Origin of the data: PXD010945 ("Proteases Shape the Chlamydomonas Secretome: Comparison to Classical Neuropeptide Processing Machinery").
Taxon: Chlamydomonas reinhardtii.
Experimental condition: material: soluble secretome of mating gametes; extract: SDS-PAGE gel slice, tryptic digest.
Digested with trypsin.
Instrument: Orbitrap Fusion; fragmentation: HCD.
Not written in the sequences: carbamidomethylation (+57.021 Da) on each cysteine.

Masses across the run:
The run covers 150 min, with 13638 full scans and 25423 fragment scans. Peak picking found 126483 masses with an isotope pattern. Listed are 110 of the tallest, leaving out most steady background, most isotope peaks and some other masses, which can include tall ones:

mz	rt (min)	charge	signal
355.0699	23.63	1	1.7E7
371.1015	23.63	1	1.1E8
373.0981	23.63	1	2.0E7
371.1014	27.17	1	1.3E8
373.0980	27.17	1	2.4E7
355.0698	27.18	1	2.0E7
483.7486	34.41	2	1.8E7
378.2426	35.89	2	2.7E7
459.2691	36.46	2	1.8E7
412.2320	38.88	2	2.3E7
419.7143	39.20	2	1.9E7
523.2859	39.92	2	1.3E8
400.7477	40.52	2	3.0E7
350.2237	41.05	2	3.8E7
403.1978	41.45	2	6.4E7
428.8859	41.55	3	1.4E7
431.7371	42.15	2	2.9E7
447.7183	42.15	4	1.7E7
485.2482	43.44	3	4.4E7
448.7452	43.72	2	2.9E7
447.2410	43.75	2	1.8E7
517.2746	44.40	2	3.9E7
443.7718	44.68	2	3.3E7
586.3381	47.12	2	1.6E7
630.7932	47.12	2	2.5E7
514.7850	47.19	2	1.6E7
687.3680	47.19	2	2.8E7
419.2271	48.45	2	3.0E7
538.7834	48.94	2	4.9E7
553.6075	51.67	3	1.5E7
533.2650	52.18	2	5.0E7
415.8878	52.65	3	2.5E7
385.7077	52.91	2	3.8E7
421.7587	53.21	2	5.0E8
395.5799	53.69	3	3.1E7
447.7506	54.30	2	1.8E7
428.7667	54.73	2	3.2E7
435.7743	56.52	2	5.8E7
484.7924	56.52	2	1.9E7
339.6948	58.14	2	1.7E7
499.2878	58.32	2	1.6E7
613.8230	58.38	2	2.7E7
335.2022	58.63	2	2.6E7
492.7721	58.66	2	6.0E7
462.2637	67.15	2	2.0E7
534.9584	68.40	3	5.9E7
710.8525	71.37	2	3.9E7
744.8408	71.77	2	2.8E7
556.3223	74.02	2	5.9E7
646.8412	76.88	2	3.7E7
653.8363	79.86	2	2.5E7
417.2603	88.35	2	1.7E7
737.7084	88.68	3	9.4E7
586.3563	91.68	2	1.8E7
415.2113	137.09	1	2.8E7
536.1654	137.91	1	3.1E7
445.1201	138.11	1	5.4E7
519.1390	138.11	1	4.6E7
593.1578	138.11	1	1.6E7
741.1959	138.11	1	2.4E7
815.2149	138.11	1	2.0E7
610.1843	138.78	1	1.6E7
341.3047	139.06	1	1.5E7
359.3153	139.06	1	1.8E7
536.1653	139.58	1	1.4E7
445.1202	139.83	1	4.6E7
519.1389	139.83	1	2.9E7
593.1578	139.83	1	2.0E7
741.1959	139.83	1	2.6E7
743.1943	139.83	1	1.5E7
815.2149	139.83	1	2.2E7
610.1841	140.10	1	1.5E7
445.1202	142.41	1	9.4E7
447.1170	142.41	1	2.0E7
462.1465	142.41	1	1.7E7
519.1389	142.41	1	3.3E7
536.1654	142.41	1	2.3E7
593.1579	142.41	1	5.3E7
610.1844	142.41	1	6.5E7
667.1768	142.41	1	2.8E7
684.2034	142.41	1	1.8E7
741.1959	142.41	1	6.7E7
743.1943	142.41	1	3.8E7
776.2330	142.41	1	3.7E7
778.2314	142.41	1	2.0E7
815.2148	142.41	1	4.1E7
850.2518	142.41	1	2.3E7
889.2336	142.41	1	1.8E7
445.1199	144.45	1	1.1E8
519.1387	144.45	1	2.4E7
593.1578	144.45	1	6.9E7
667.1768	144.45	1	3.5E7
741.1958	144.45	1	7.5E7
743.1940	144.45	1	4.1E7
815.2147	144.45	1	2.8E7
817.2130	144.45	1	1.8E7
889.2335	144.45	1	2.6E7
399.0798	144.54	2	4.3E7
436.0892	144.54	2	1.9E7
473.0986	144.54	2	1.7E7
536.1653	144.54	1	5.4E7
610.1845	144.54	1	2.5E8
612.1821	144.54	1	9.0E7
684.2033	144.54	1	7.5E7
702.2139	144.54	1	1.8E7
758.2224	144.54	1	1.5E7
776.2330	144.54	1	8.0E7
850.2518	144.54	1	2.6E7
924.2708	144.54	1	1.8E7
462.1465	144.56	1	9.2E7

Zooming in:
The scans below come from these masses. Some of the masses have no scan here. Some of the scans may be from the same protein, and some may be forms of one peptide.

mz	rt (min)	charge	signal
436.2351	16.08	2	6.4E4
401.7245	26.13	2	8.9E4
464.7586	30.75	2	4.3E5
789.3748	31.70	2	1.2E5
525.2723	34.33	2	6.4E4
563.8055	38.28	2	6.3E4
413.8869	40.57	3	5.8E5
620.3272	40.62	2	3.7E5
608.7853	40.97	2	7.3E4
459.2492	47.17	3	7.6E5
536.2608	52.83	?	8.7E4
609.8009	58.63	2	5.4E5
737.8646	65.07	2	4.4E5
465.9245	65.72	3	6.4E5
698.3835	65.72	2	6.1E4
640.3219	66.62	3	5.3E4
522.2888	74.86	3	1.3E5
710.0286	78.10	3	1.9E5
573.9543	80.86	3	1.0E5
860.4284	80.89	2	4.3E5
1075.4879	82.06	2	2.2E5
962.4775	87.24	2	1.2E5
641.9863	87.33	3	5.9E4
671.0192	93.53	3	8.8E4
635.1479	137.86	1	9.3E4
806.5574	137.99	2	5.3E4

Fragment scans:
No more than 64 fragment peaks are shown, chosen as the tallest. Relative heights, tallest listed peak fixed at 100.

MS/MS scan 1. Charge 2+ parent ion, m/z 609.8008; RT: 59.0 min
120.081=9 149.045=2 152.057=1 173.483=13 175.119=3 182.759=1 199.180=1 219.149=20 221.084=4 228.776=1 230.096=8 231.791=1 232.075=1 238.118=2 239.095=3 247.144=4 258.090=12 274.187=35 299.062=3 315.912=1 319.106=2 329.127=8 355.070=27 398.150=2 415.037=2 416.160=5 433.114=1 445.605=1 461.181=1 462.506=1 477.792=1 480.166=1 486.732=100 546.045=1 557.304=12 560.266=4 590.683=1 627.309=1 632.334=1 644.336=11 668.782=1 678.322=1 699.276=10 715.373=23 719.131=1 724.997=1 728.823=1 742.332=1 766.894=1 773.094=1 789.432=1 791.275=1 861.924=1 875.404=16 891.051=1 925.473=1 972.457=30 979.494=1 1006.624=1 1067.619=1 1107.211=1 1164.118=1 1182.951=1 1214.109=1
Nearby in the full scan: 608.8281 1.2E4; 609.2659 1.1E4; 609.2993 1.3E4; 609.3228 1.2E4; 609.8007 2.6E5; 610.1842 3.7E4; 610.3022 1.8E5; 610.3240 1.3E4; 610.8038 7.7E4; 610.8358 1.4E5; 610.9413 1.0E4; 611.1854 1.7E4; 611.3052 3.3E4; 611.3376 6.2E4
Rank 1: VFPCASPADVR (prob. 99%)
Peak assignments:
y1 +R: 175.12
y2 +V: 274.19
y5 +PAD: 557.30
y6 +S: 644.34
y7 +A: 715.37
y8 +C: 875.40
y9 +P: 972.46
y9^2+: 486.73
y10^2+ +F: 560.27
b2 +VF: 247.14
y6-NH3: 627.31
a2: 219.15
int(PC-CO): 230.10
int(CA): 232.08
int(PC): 258.09
int(CAS): 319.11
int(PCA): 329.13
int(PCAS): 416.16
imm F: 120.08

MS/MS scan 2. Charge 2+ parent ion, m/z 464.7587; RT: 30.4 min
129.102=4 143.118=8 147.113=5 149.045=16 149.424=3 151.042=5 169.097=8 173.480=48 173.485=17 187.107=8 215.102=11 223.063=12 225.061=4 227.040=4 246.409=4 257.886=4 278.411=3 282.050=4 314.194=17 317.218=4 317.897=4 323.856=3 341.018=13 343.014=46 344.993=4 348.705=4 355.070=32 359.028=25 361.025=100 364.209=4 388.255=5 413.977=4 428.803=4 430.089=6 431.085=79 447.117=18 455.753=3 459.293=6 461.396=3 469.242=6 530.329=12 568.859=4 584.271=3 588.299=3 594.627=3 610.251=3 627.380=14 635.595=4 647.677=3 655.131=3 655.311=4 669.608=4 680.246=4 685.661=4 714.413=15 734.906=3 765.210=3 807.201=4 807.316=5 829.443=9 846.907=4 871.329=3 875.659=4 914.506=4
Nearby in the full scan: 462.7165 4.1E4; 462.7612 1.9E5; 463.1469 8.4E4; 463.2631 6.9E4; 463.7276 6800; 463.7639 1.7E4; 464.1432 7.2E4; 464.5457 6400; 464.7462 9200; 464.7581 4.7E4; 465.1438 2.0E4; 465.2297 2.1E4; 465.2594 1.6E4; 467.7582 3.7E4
Rank 1: VDSPAAAAVK (prob. 99%)
Peak assignments:
y1 +K: 147.11
y3 +AV: 317.22
y4 +A: 388.26
y5 +A: 459.29
y6 +A: 530.33
y7 +P: 627.38
y7^2+: 314.19
y8 +S: 714.41
y9 +D: 829.44
b2 +VD: 215.10
y1-H2O: 129.10
y8-H2O^2+: 348.71
a2: 187.11
p-H2O^2+: 455.75

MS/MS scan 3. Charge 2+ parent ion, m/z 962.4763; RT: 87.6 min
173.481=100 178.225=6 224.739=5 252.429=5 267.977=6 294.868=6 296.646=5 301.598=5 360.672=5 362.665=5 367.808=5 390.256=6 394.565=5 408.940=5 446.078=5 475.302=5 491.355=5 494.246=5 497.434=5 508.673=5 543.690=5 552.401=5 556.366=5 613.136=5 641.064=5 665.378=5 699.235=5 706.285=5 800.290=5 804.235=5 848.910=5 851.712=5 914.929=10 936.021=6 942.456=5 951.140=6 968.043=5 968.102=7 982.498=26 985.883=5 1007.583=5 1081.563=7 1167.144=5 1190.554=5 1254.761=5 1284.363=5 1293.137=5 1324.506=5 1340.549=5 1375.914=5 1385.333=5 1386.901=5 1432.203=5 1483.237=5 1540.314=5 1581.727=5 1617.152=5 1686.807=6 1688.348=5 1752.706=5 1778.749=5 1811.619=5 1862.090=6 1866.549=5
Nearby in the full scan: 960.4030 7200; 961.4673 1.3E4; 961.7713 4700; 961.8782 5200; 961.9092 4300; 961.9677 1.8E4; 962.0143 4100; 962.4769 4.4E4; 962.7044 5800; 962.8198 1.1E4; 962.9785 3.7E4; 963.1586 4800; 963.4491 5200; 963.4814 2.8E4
Rank 1: SVEVDGQQVPYELAYAR (prob. 60%)
Peak assignments:
y8: 982.50
y9 +V: 1081.56
b9: 942.46

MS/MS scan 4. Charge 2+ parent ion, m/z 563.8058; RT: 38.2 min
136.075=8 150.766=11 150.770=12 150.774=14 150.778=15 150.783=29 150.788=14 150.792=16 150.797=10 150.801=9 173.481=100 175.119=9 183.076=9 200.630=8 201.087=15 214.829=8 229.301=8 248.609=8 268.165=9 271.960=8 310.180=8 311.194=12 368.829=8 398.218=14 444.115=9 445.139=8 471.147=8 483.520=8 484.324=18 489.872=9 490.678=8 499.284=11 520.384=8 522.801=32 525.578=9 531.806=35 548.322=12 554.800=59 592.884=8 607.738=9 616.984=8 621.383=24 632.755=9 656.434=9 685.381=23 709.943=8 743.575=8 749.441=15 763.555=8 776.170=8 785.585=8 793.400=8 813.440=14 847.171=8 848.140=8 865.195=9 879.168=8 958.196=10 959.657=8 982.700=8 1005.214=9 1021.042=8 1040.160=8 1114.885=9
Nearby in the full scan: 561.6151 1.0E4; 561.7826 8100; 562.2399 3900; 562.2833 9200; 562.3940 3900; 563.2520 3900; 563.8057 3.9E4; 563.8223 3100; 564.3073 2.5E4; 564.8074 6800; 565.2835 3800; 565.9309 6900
Rank 1: EAIQHM(ox)IIR (prob. 80%); else EAIQHM(ox)LIR (prob. 15%)
Peak assignments (top candidate):
y1 +R: 175.12
y4 +M(ox)II: 548.32
y5 +H: 685.38
y6 +Q: 813.44
y8^2+ +AI: 499.28
b2 +EA: 201.09
y4-CH4SO: 484.32
y5-CH4SO: 621.38
y6-CH4SO: 749.44
b2-H2O: 183.08
p-CH4SO^2+: 531.81
p-H2O^2+: 554.80

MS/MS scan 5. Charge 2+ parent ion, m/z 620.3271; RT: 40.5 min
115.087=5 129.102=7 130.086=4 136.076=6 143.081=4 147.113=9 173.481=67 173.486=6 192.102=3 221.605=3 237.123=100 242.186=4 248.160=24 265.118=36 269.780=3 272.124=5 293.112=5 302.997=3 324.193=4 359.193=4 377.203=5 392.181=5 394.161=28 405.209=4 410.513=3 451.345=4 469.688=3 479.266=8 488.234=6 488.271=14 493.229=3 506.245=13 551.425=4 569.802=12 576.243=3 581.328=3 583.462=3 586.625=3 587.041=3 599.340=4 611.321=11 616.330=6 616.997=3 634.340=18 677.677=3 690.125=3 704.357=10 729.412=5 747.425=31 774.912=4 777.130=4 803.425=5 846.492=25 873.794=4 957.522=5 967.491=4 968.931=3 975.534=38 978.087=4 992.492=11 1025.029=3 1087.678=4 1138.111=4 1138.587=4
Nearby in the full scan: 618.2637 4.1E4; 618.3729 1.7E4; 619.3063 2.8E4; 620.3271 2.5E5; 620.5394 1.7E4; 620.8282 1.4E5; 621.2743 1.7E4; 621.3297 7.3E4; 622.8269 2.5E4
Rank 1: TYEVLKEETK (prob. 99%)
Peak assignments:
y1 +K: 147.11
y2 +T: 248.16
y3 +E: 377.20
y4 +E: 506.25
y5 +K: 634.34
y6 +L: 747.43
y7 +V: 846.49
y8 +E: 975.53
y8^2+: 488.27
y9^2+ +Y: 569.80
b2 +TY: 265.12
b3 +E: 394.16
b4 +V: 493.23
b8: 992.49
y1-H2O: 129.10
y1-NH3: 130.09
y3-H2O: 359.19
y4-H2O: 488.23
y5-H2O: 616.33
y6-H2O: 729.41
y8-H2O: 957.52
y8-H2O^2+: 479.27
a2: 237.12
p-H2O^2+: 611.32
int(LK): 242.19
int(YE): 293.11
int(YEV): 392.18
imm Y: 136.08
Probably co-isolated: AAEYVEAVNSGK (2+, m/z 619.31): b2 143.08, b3 272.12, y4 405.21, y7 704.36, y8 803.43

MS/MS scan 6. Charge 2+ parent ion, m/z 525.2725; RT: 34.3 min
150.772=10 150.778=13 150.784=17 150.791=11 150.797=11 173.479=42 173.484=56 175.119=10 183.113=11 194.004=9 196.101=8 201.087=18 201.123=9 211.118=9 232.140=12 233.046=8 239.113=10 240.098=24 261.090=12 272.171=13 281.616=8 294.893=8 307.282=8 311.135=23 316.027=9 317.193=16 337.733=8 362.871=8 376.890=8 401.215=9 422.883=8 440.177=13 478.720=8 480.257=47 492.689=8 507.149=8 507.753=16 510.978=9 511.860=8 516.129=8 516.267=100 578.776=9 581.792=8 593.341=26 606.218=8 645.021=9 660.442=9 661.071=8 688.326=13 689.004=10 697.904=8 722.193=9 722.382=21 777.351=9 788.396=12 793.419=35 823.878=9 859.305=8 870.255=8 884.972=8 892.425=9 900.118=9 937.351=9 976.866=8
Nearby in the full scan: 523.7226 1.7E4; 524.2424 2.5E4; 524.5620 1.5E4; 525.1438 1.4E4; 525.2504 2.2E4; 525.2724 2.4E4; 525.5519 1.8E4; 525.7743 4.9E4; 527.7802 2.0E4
Rank 1: QQAEIYAAR (prob. 99%)
Peak assignments:
y1 +R: 175.12
y3 +AA: 317.19
y4 +Y: 480.26
y5 +I: 593.34
y6 +E: 722.38
y7 +A: 793.42
b2-H2O: 239.11
b2-NH3: 240.10
b3-NH3: 311.14
b4-NH3: 440.18
p-H2O^2+: 516.27

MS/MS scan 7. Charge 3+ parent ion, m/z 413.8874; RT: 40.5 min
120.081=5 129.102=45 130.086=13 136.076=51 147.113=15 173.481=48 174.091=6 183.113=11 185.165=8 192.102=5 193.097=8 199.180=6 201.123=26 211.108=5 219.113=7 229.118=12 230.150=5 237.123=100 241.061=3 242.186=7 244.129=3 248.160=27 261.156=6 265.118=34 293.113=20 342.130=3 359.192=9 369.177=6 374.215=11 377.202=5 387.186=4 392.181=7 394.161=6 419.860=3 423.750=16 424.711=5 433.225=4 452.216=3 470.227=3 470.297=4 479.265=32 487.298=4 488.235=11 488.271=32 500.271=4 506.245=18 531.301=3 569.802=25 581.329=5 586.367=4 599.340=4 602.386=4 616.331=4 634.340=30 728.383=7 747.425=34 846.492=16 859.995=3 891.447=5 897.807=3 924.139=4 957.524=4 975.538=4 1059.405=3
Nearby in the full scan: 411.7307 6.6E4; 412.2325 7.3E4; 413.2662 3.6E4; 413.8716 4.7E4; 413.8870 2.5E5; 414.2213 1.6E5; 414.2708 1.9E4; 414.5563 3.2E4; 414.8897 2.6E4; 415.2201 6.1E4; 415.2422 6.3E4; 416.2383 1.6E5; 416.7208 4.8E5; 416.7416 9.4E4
Same neutral mass as scan 5, at another charge and at about the same time. The peaks in common include that scan's y3, y4, y5, y6, y7, y8, y8^2+ and y9^2+.
Rank 1: TYEVLKEETK (prob. 99%)
Peak assignments:
y1 +K: 147.11
y2 +T: 248.16
y3 +E: 377.20
y4 +E: 506.25
y5 +K: 634.34
y6 +L: 747.43
y6^2+: 374.22
y7 +V: 846.49
y7^2+: 423.75
y8 +E: 975.54
y8^2+: 488.27
y9^2+ +Y: 569.80
b2 +TY: 265.12
b3 +E: 394.16
y1-H2O: 129.10
y1-NH3: 130.09
y2-H2O: 230.15
y3-H2O: 359.19
y4-H2O: 488.24
y5-H2O: 616.33
y8-H2O: 957.52
y8-H2O^2+: 479.27
a2: 237.12
int(EV-CO): 201.12
int(EV-H2O): 211.11
int(EV): 229.12
int(LK): 242.19
int(YE): 293.11
int(KEE-H2O): 369.18
int(KEE): 387.19
int(YEV): 392.18
int(EVLK): 470.30
int(LKEE): 500.27
imm Y: 136.08

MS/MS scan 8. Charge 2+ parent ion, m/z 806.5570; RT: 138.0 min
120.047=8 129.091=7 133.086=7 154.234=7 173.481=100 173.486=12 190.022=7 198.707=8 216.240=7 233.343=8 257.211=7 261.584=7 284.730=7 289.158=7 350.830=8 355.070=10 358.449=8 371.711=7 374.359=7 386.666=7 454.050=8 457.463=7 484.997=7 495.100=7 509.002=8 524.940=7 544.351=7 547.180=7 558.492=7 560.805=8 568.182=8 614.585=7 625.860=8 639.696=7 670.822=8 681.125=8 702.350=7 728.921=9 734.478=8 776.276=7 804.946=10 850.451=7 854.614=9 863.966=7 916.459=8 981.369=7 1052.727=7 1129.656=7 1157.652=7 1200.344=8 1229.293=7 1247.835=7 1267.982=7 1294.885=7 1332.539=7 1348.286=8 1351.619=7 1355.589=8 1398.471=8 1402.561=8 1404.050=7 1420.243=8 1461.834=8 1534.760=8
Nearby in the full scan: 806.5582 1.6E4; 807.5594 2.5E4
Rank 1: unknown

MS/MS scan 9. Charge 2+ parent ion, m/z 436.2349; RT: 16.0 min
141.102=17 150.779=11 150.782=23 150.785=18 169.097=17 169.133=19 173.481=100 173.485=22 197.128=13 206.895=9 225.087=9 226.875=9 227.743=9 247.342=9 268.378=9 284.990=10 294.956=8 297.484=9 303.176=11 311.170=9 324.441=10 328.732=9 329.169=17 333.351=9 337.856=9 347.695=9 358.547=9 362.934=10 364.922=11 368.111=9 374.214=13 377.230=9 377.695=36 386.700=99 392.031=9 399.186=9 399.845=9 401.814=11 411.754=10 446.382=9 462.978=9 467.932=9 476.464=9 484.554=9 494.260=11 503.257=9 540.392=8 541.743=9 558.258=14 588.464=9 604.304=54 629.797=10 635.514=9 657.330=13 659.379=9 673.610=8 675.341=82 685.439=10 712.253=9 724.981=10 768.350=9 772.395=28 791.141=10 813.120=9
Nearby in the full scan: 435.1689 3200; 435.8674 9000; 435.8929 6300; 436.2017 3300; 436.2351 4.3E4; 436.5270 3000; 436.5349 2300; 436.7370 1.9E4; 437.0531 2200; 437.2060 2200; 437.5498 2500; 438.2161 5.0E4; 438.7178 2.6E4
Rank 1: VPATEAAGR (prob. 99%)
Peak assignments:
y3 +AGR: 303.18
y4 +A: 374.21
y5 +E: 503.26
y6 +T: 604.30
y7 +A: 675.34
y8 +P: 772.40
y8^2+: 386.70
b2 +VP: 197.13
y7-H2O: 657.33
y7-H2O^2+: 329.17
y8-H2O^2+: 377.70
a2: 169.13
int(PATE): 399.19

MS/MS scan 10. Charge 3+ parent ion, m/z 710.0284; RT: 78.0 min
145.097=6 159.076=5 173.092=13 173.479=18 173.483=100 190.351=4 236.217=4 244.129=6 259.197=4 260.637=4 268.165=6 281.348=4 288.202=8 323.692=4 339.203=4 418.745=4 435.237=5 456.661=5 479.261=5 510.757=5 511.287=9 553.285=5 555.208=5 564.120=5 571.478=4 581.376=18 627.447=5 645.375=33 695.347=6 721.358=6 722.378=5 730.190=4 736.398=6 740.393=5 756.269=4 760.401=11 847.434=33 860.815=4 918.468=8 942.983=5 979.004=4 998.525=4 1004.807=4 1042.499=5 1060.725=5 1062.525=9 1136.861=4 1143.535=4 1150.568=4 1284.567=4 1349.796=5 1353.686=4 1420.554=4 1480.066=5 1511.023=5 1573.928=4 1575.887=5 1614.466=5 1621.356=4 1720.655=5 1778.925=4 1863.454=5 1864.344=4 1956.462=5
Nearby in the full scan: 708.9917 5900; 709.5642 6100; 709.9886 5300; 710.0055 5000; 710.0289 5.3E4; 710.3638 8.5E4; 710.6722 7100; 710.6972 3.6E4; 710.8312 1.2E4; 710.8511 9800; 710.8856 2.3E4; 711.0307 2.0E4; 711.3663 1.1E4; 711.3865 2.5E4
Rank 1: unassigned

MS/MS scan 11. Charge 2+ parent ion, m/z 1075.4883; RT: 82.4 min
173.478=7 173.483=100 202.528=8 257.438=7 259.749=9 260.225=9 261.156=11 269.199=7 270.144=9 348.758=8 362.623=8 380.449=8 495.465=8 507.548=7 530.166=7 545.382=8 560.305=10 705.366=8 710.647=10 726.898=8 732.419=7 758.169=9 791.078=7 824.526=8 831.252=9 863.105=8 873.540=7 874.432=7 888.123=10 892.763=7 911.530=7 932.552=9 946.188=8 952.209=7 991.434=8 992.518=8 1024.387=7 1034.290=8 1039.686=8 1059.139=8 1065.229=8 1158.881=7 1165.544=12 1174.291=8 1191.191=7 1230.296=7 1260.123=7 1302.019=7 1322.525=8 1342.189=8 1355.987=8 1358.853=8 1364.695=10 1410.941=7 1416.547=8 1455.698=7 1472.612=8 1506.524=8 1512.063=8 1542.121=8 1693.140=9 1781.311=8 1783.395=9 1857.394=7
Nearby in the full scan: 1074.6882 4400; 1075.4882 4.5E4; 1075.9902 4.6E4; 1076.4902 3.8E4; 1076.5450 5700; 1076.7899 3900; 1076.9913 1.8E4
Rank 1: SSISGQDFYGAYDAQDLANK (prob. 60%)
Peak assignments:
y2 +NK: 261.16
y5 +DLA: 560.31
y8 +DAQ: 874.43
y11 +GAY: 1165.54
b3-H2O: 270.14

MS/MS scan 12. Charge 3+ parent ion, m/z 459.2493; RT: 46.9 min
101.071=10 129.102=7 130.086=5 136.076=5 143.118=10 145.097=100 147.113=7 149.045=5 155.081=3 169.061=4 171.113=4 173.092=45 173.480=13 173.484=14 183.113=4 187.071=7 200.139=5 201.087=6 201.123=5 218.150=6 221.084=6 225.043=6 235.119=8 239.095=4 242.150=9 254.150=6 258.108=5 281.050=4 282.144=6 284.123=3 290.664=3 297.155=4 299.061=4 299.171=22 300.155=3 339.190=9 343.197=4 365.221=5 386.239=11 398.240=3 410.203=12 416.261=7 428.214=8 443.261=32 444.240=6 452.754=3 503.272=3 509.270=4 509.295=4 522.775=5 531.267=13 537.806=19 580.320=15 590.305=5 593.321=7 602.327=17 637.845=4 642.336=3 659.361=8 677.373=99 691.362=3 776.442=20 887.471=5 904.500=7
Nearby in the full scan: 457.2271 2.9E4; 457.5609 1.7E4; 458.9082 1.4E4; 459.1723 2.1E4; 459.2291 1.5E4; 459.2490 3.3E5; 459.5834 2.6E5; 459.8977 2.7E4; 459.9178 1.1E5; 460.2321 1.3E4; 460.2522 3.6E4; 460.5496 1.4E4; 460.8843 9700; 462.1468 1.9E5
Rank 1: TAEGLQVPHGPAAK (prob. 99%)
Peak assignments:
y1 +K: 147.11
y2 +A: 218.15
y3^2+ +A: 145.10
y4 +P: 386.24
y5 +G: 443.26
y6 +H: 580.32
y6^2+: 290.66
y7 +P: 677.37
y7^2+: 339.19
y8 +V: 776.44
y9 +Q: 904.50
y9^2+: 452.75
y10^2+ +L: 509.30
y11^2+ +G: 537.81
y12^2+ +E: 602.33
y13^2+ +A: 637.85
b2 +TA: 173.09
y1-H2O: 129.10
y1-NH3: 130.09
y2-H2O: 200.14
y2-NH3: 201.12
y9-NH3: 887.47
y9-NH3^2+: 444.24
y12-H2O^2+: 593.32
b2-H2O: 155.08
b3-H2O: 284.12
int(GL-CO): 143.12
int(EG-H2O): 169.06
int(GL): 171.11
int(EG): 187.07
int(AE): 201.09
int(PH): 235.12
int(LQ): 242.15
int(AEG): 258.11
int(EGL-H2O): 282.14
int(GPAA): 297.16
int(GLQ): 299.17
int(EGL): 300.16
int(GLQV): 398.24
int(EGLQ): 428.21
int(PHGPAA): 531.27
imm Q: 101.07

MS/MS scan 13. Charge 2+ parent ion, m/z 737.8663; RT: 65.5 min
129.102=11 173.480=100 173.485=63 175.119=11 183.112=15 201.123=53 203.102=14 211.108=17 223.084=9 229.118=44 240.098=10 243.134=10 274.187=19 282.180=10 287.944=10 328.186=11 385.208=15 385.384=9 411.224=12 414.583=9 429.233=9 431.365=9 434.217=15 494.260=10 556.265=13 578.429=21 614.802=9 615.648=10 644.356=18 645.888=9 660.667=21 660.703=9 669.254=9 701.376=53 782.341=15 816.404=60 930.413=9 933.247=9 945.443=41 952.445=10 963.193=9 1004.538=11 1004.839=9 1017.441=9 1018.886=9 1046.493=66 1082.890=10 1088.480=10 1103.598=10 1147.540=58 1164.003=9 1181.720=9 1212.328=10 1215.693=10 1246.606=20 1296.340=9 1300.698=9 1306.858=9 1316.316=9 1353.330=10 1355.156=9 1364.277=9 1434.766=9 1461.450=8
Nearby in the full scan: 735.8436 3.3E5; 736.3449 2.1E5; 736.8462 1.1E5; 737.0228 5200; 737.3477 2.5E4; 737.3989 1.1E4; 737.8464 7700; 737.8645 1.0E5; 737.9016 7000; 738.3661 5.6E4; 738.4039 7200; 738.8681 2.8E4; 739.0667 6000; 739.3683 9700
Rank 1: EVVTTEDGPLCVR (prob. 99%)
Peak assignments:
y1 +R: 175.12
y2 +V: 274.19
y3 +C: 434.22
y5 +PL: 644.36
y6 +G: 701.38
y7 +D: 816.40
y8 +E: 945.44
y9 +T: 1046.49
y10 +T: 1147.54
y11 +V: 1246.61
b2 +EV: 229.12
b3 +V: 328.19
b4 +T: 429.23
y11-H2O^2+: 614.80
b2-H2O: 211.11
b4-H2O: 411.22
a2: 201.12
int(TT): 203.10

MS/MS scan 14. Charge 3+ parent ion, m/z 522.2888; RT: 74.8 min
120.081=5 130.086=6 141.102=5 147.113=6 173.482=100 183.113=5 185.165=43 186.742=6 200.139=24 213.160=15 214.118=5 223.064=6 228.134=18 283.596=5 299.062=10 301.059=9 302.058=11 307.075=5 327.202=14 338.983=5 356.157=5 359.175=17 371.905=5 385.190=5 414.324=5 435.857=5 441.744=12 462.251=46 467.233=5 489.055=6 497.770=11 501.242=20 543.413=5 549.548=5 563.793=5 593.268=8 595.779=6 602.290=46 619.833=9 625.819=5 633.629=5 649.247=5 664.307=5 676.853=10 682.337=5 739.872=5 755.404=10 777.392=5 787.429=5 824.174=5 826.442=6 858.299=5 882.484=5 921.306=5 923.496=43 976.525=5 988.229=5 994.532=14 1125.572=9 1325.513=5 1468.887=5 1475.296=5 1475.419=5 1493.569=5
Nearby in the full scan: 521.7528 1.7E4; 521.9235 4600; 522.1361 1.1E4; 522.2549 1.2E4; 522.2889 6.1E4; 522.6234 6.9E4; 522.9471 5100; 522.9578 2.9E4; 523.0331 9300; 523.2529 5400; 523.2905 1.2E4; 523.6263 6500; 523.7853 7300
Rank 1: LVNLMAPASEHAALK (prob. 99%)
Peak assignments:
y1 +K: 147.11
y7: 755.40
y8 +A: 826.44
y9 +P: 923.50
y9^2+: 462.25
y10 +A: 994.53
y10^2+: 497.77
y11 +M: 1125.57
y12^2+ +L: 619.83
y13^2+ +N: 676.85
b2 +LV: 213.16
b3 +N: 327.20
y1-NH3: 130.09
y10-H2O: 976.53
a2: 185.17
int(NLM): 359.18
int(PASEHA): 593.27

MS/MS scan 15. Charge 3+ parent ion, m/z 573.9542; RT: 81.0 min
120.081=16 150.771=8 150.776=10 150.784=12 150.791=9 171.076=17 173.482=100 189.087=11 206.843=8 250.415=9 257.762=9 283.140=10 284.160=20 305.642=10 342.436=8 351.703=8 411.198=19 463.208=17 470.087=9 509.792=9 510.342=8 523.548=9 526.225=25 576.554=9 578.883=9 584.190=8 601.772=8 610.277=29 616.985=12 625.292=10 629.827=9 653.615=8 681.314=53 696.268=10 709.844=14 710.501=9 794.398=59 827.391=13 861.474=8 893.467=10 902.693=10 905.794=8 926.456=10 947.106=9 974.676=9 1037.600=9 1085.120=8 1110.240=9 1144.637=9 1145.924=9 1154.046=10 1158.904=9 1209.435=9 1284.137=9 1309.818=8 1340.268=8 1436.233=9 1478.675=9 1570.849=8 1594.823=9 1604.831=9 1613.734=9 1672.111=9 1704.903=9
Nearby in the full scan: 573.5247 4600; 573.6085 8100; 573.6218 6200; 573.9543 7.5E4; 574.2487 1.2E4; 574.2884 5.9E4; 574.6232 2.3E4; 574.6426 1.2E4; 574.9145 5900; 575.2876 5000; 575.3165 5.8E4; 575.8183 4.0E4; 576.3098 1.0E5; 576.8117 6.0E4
Rank 1: STLPANQDVLAFQCR (prob. 99%)
Peak assignments:
y3 +QCR: 463.21
y4 +F: 610.28
y4^2+: 305.64
y5 +A: 681.31
y6 +L: 794.40
y7 +V: 893.47
y12^2+: 709.84
b2 +ST: 189.09
b8: 827.39
b9 +V: 926.46
b2-H2O: 171.08
b3-H2O: 284.16
int(PAN): 283.14
int(PANQ): 411.20
int(PANQD): 526.23
int(PANQDV): 625.29
imm F: 120.08

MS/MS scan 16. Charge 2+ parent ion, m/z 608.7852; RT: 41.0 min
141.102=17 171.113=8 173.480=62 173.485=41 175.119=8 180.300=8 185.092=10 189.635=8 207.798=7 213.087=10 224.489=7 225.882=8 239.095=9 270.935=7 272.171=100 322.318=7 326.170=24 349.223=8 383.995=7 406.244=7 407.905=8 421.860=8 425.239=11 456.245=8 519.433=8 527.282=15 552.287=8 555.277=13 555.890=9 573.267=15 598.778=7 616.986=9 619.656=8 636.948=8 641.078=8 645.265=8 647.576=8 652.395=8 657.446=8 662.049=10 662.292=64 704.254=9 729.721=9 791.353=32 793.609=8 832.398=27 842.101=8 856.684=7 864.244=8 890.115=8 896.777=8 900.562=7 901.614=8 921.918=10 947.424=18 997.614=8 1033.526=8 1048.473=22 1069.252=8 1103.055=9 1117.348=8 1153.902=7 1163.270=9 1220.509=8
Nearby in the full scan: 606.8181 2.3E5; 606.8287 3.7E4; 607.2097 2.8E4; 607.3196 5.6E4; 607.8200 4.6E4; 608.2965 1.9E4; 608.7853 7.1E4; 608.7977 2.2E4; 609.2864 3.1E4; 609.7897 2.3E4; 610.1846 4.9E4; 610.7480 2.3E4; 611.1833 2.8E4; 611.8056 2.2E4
Rank 1: APTDGLPETCR (prob. 99%)
Peak assignments:
y1 +R: 175.12
y5: 662.29
y7 +GL: 832.40
y8 +D: 947.42
y9 +T: 1048.47
y10^2+ +P: 573.27
b6: 555.28
y5-NH3: 645.27
a2: 141.10
a6: 527.28

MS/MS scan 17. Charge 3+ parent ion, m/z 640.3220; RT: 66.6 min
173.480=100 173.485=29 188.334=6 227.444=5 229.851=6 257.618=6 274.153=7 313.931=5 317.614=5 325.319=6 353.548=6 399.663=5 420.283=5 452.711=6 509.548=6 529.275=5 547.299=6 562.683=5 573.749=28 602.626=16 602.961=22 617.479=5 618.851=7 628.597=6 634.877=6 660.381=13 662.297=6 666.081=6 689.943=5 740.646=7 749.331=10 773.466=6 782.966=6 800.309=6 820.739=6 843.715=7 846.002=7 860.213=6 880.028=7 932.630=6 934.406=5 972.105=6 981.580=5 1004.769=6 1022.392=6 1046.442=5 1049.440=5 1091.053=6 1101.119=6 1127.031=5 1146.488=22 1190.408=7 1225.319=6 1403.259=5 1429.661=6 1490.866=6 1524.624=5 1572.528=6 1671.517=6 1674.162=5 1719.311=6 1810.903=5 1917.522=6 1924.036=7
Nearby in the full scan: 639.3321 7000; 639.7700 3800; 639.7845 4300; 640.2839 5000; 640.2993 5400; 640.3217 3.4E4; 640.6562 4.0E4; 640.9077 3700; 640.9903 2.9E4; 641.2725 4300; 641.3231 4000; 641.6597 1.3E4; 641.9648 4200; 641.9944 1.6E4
Rank 1: LPQLAHIPDGQSGEEAEK (prob. 90%)
Peak assignments:
y6: 662.30
y7 +S: 749.33
y9 +GQ: 934.41
y10 +D: 1049.44
y11 +P: 1146.49
y11^2+: 573.75
y17^3+: 602.63
b6: 660.38
b7 +I: 773.47
y17^3+ M+1: 602.96

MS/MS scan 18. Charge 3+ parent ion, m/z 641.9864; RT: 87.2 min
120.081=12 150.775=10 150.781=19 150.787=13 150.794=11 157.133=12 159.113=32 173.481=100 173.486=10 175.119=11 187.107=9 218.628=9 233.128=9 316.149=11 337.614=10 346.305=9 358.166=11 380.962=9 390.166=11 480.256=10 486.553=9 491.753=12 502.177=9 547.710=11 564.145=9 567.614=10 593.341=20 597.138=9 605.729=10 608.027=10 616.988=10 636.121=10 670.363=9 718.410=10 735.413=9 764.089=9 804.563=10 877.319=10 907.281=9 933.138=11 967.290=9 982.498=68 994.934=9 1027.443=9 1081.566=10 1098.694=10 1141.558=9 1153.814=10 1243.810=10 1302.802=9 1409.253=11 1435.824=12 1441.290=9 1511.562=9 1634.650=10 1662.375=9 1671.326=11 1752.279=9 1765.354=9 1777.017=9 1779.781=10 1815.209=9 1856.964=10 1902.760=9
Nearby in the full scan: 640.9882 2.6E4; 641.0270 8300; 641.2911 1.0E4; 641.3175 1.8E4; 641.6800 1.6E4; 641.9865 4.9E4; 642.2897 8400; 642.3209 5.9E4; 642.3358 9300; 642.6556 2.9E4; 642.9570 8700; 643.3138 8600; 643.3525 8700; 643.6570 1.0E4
Rank 1: SVEVDGQQVPYELAYAR (prob. 90%)
Peak assignments:
y1 +R: 175.12
y4 +AYA: 480.26
y5 +L: 593.34
y8 +PYE: 982.50
y8^2+: 491.75
y9 +V: 1081.57
b2 +SV: 187.11
b3 +E: 316.15
a2: 159.11
int(PYE): 390.17

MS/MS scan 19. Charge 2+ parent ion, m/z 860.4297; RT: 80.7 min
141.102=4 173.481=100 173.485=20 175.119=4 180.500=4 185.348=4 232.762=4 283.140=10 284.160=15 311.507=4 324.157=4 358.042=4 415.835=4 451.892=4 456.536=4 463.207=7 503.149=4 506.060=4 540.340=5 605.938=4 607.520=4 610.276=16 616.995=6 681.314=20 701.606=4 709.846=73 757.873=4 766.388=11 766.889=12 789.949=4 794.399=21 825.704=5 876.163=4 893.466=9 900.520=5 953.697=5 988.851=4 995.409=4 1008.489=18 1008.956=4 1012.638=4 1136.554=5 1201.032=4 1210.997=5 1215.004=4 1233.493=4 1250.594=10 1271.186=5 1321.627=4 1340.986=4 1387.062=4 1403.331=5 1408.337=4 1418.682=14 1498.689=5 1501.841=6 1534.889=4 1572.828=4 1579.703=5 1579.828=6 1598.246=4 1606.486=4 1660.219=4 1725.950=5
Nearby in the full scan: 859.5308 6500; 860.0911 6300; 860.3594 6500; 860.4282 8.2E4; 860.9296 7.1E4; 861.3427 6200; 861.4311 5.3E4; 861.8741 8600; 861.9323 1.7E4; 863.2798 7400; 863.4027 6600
The same neutral mass as scan 15, at another charge and at about the same time. Recurring here: scan 15's y3, y4, y5, y6, y7 and y12^2+.
Rank 1: STLPANQDVLAFQCR (prob. 99%)
Peak assignments:
y1 +R: 175.12
y3 +QC: 463.21
y4 +F: 610.28
y5 +A: 681.31
y6 +L: 794.40
y7 +V: 893.47
y8 +D: 1008.49
y9 +Q: 1136.55
y10 +N: 1250.59
y11 +A: 1321.63
y12 +P: 1418.68
y12^2+: 709.85
y13^2+ +L: 766.39
y13-NH3^2+: 757.87
b3-H2O: 284.16
int(PAN): 283.14
y13^2+ M+1: 766.89

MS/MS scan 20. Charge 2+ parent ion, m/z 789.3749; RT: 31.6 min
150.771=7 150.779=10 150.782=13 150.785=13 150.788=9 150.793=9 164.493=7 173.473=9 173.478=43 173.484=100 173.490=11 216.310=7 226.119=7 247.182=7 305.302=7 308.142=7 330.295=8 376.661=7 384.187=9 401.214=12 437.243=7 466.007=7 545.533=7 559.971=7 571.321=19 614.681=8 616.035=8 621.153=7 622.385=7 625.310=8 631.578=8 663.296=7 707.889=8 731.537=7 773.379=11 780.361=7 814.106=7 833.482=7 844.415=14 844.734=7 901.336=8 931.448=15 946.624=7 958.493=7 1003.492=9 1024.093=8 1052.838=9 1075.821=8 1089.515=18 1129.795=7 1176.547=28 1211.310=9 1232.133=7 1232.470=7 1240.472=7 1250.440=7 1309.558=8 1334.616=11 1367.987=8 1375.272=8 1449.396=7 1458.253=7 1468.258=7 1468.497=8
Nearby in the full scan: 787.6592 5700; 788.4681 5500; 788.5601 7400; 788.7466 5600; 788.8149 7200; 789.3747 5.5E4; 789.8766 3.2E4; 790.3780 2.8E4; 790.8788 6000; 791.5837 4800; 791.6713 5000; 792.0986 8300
Rank 1: ATASASSASASDVAPER (prob. 99%)
Peak assignments:
y3 +PER: 401.21
y5 +VA: 571.32
y7 +SD: 773.38
y8 +A: 844.42
y9 +S: 931.45
y11 +SA: 1089.52
y12 +S: 1176.55
y14 +SA: 1334.62
b3-H2O: 226.12
b5-H2O: 384.19
p-H2O^2+: 780.36

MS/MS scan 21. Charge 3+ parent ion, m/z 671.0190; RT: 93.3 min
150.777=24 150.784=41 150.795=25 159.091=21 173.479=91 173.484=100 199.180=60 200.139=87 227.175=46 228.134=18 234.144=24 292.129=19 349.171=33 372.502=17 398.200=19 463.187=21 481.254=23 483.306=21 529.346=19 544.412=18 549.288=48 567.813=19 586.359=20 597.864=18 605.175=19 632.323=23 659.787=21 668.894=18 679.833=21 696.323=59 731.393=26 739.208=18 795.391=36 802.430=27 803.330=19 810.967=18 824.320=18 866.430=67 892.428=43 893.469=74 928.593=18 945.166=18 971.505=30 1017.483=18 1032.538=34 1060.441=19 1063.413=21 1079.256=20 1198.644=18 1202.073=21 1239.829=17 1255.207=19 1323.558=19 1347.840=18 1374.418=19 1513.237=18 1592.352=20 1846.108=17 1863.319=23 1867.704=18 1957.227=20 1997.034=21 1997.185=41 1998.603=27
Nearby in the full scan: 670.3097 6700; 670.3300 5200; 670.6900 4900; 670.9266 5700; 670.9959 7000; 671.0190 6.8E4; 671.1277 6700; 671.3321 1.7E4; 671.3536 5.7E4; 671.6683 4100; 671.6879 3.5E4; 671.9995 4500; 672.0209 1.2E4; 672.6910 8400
Rank 1: LLLTYQGQDLAVM(ox)TVDSK (prob. 90%)
Peak assignments:
y2 +SK: 234.14
y3 +D: 349.17
y5 +TV: 549.29
y6 +M(ox): 696.32
y7 +V: 795.39
y7^2+: 398.20
y8 +A: 866.43
b2 +LL: 227.18
b9: 1032.54
y6-CH4SO: 632.32
y7-CH4SO: 731.39
y8-CH4SO: 802.43
y9-H2O^2+: 481.25
b5-H2O: 586.36
b11-H2O: 1198.64
a2: 199.18
int(M(ox)TVD): 463.19

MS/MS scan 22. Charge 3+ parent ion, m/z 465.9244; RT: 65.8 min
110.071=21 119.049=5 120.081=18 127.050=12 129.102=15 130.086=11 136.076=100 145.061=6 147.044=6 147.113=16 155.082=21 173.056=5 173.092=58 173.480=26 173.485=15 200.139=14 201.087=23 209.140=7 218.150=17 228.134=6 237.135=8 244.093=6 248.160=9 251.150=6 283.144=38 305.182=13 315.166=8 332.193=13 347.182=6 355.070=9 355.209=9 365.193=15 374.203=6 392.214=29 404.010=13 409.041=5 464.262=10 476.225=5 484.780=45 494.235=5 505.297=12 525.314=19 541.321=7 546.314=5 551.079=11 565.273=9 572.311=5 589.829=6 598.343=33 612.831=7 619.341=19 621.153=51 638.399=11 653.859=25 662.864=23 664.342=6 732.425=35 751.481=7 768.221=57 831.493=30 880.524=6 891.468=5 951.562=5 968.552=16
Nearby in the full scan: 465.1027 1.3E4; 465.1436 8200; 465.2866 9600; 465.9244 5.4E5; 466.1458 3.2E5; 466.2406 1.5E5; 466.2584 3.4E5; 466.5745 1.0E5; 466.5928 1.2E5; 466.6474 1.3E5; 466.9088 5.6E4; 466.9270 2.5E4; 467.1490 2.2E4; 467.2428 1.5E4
Rank 1: AENLHVLNLSGTK (prob. 99%)
Peak assignments:
y1 +K: 147.11
y2 +T: 248.16
y3 +G: 305.18
y4 +S: 392.21
y5 +L: 505.30
y6 +N: 619.34
y7 +L: 732.43
y8 +V: 831.49
y9 +H: 968.55
y9^2+: 484.78
y10^2+ +L: 541.32
y11^2+ +N: 598.34
y12^2+ +E: 662.86
b2 +AE: 201.09
b5 +NLH: 565.27
b6 +V: 664.34
b8 +LN: 891.47
y1-H2O: 129.10
y1-NH3: 130.09
y4-H2O: 374.20
y11-NH3^2+: 589.83
y12-H2O^2+: 653.86
a2: 173.09
int(SG-H2O): 127.05
int(SG): 145.06
int(NL-CO): 200.14
int(HV-CO): 209.14
int(NL): 228.13
int(HV): 237.14
int(EN): 244.09
int(LH): 251.15
int(NLS): 315.17
int(NLH): 365.19
int(NLHV): 464.26
int(ENLH): 494.24
imm H: 110.07

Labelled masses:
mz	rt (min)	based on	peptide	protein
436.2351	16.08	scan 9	VPATEAAGR	Prokaryotic-type class I peptide chain release factors domain-containing protein (A0A2K3CVR4)
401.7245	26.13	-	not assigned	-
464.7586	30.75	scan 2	VDSPAAAAVK	Plant heme peroxidase family profile domain-containing protein (A8JG56)
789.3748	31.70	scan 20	ATASASSASASDVAPER	Uncharacterized protein (A0A2K3DKY9)
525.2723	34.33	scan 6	QQAEIYAAR	Prokaryotic-type class I peptide chain release factors domain-containing protein (A0A2K3CVR4)
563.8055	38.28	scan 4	EAIQHM(ox)IIR (I or L uncertain)	sulfate adenylyltransferase (A0A2K3DZ59)
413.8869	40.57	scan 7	TYEVLKEETK	sulfate adenylyltransferase (A0A2K3DZ59)
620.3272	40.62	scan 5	TYEVLKEETK	sulfate adenylyltransferase (A0A2K3DZ59)
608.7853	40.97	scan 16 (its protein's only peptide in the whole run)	APTDGLPETCR	Uncharacterized protein (A0A2K3CVJ8) (rests on one peptide)
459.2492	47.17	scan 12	TAEGLQVPHGPAAK	sulfate adenylyltransferase (A0A2K3DZ59)
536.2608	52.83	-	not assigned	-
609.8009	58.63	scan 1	VFPCASPADVR	sulfate adenylyltransferase (A0A2K3DZ59)
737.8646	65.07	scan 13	EVVTTEDGPLCVR	Plant heme peroxidase family profile domain-containing protein (A8JG56)
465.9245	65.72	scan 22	AENLHVLNLSGTK	sulfate adenylyltransferase (A0A2K3DZ59)
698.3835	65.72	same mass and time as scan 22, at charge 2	AENLHVLNLSGTK	sulfate adenylyltransferase (A0A2K3DZ59)
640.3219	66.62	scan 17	LPQLAHIPDGQSGEEAEK	Flavanone 4-reductase (A0A2K3CZN9)
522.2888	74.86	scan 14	LVNLMAPASEHAALK	sulfate adenylyltransferase (A0A2K3DZ59)
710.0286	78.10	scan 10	not assigned	-
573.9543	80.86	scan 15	STLPANQDVLAFQCR	sulfate adenylyltransferase (A0A2K3DZ59)
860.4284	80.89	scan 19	STLPANQDVLAFQCR	sulfate adenylyltransferase (A0A2K3DZ59)
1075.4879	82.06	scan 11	SSISGQDFYGAYDAQDLANK (uncertain)	sulfate adenylyltransferase (A0A2K3DZ59), if the peptide is right
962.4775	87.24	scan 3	SVEVDGQQVPYELAYAR (uncertain)	Uncharacterized protein (A0A2K3DKY9), if the peptide is right
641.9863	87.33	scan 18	SVEVDGQQVPYELAYAR	Uncharacterized protein (A0A2K3DKY9)
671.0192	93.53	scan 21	LLLTYQGQDLAVM(ox)TVDSK	sulfate adenylyltransferase (A0A2K3DZ59)
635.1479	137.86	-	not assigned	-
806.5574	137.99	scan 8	not assigned	-

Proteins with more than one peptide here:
- Scans 1, 4, 5, 7, 12, 14, 15, 19, 21 and 22: 8 peptides of sulfate adenylyltransferase (CHLRE_03g203850v5, A0A2K3DZ59). These scans cover residues 73-101, 172-189, 237-262, 311-320, 340-348 and 417-429 of its 462 residues. Scan 11 may belong here too.
- Scans 2 and 13: 2 peptides of Plant heme peroxidase family profile domain-containing protein (CHLRE_05g233900v5, A8JG56). These scans cover residues 95-107 and 220-229 of its 347 residues.
- Scans 6 and 9: 2 peptides of Prokaryotic-type class I peptide chain release factors domain-containing protein (CHLRE_16g673617v5, A0A2K3CVR4). These scans cover residues 188-196 and 286-294 of its 361 residues.
- Scans 18 and 20: 2 peptides of Uncharacterized protein (CHLRE_07g345500v5, A0A2K3DKY9). These scans cover residues 48-64 and 82-98 of its 275 residues. Scan 3 may belong here too.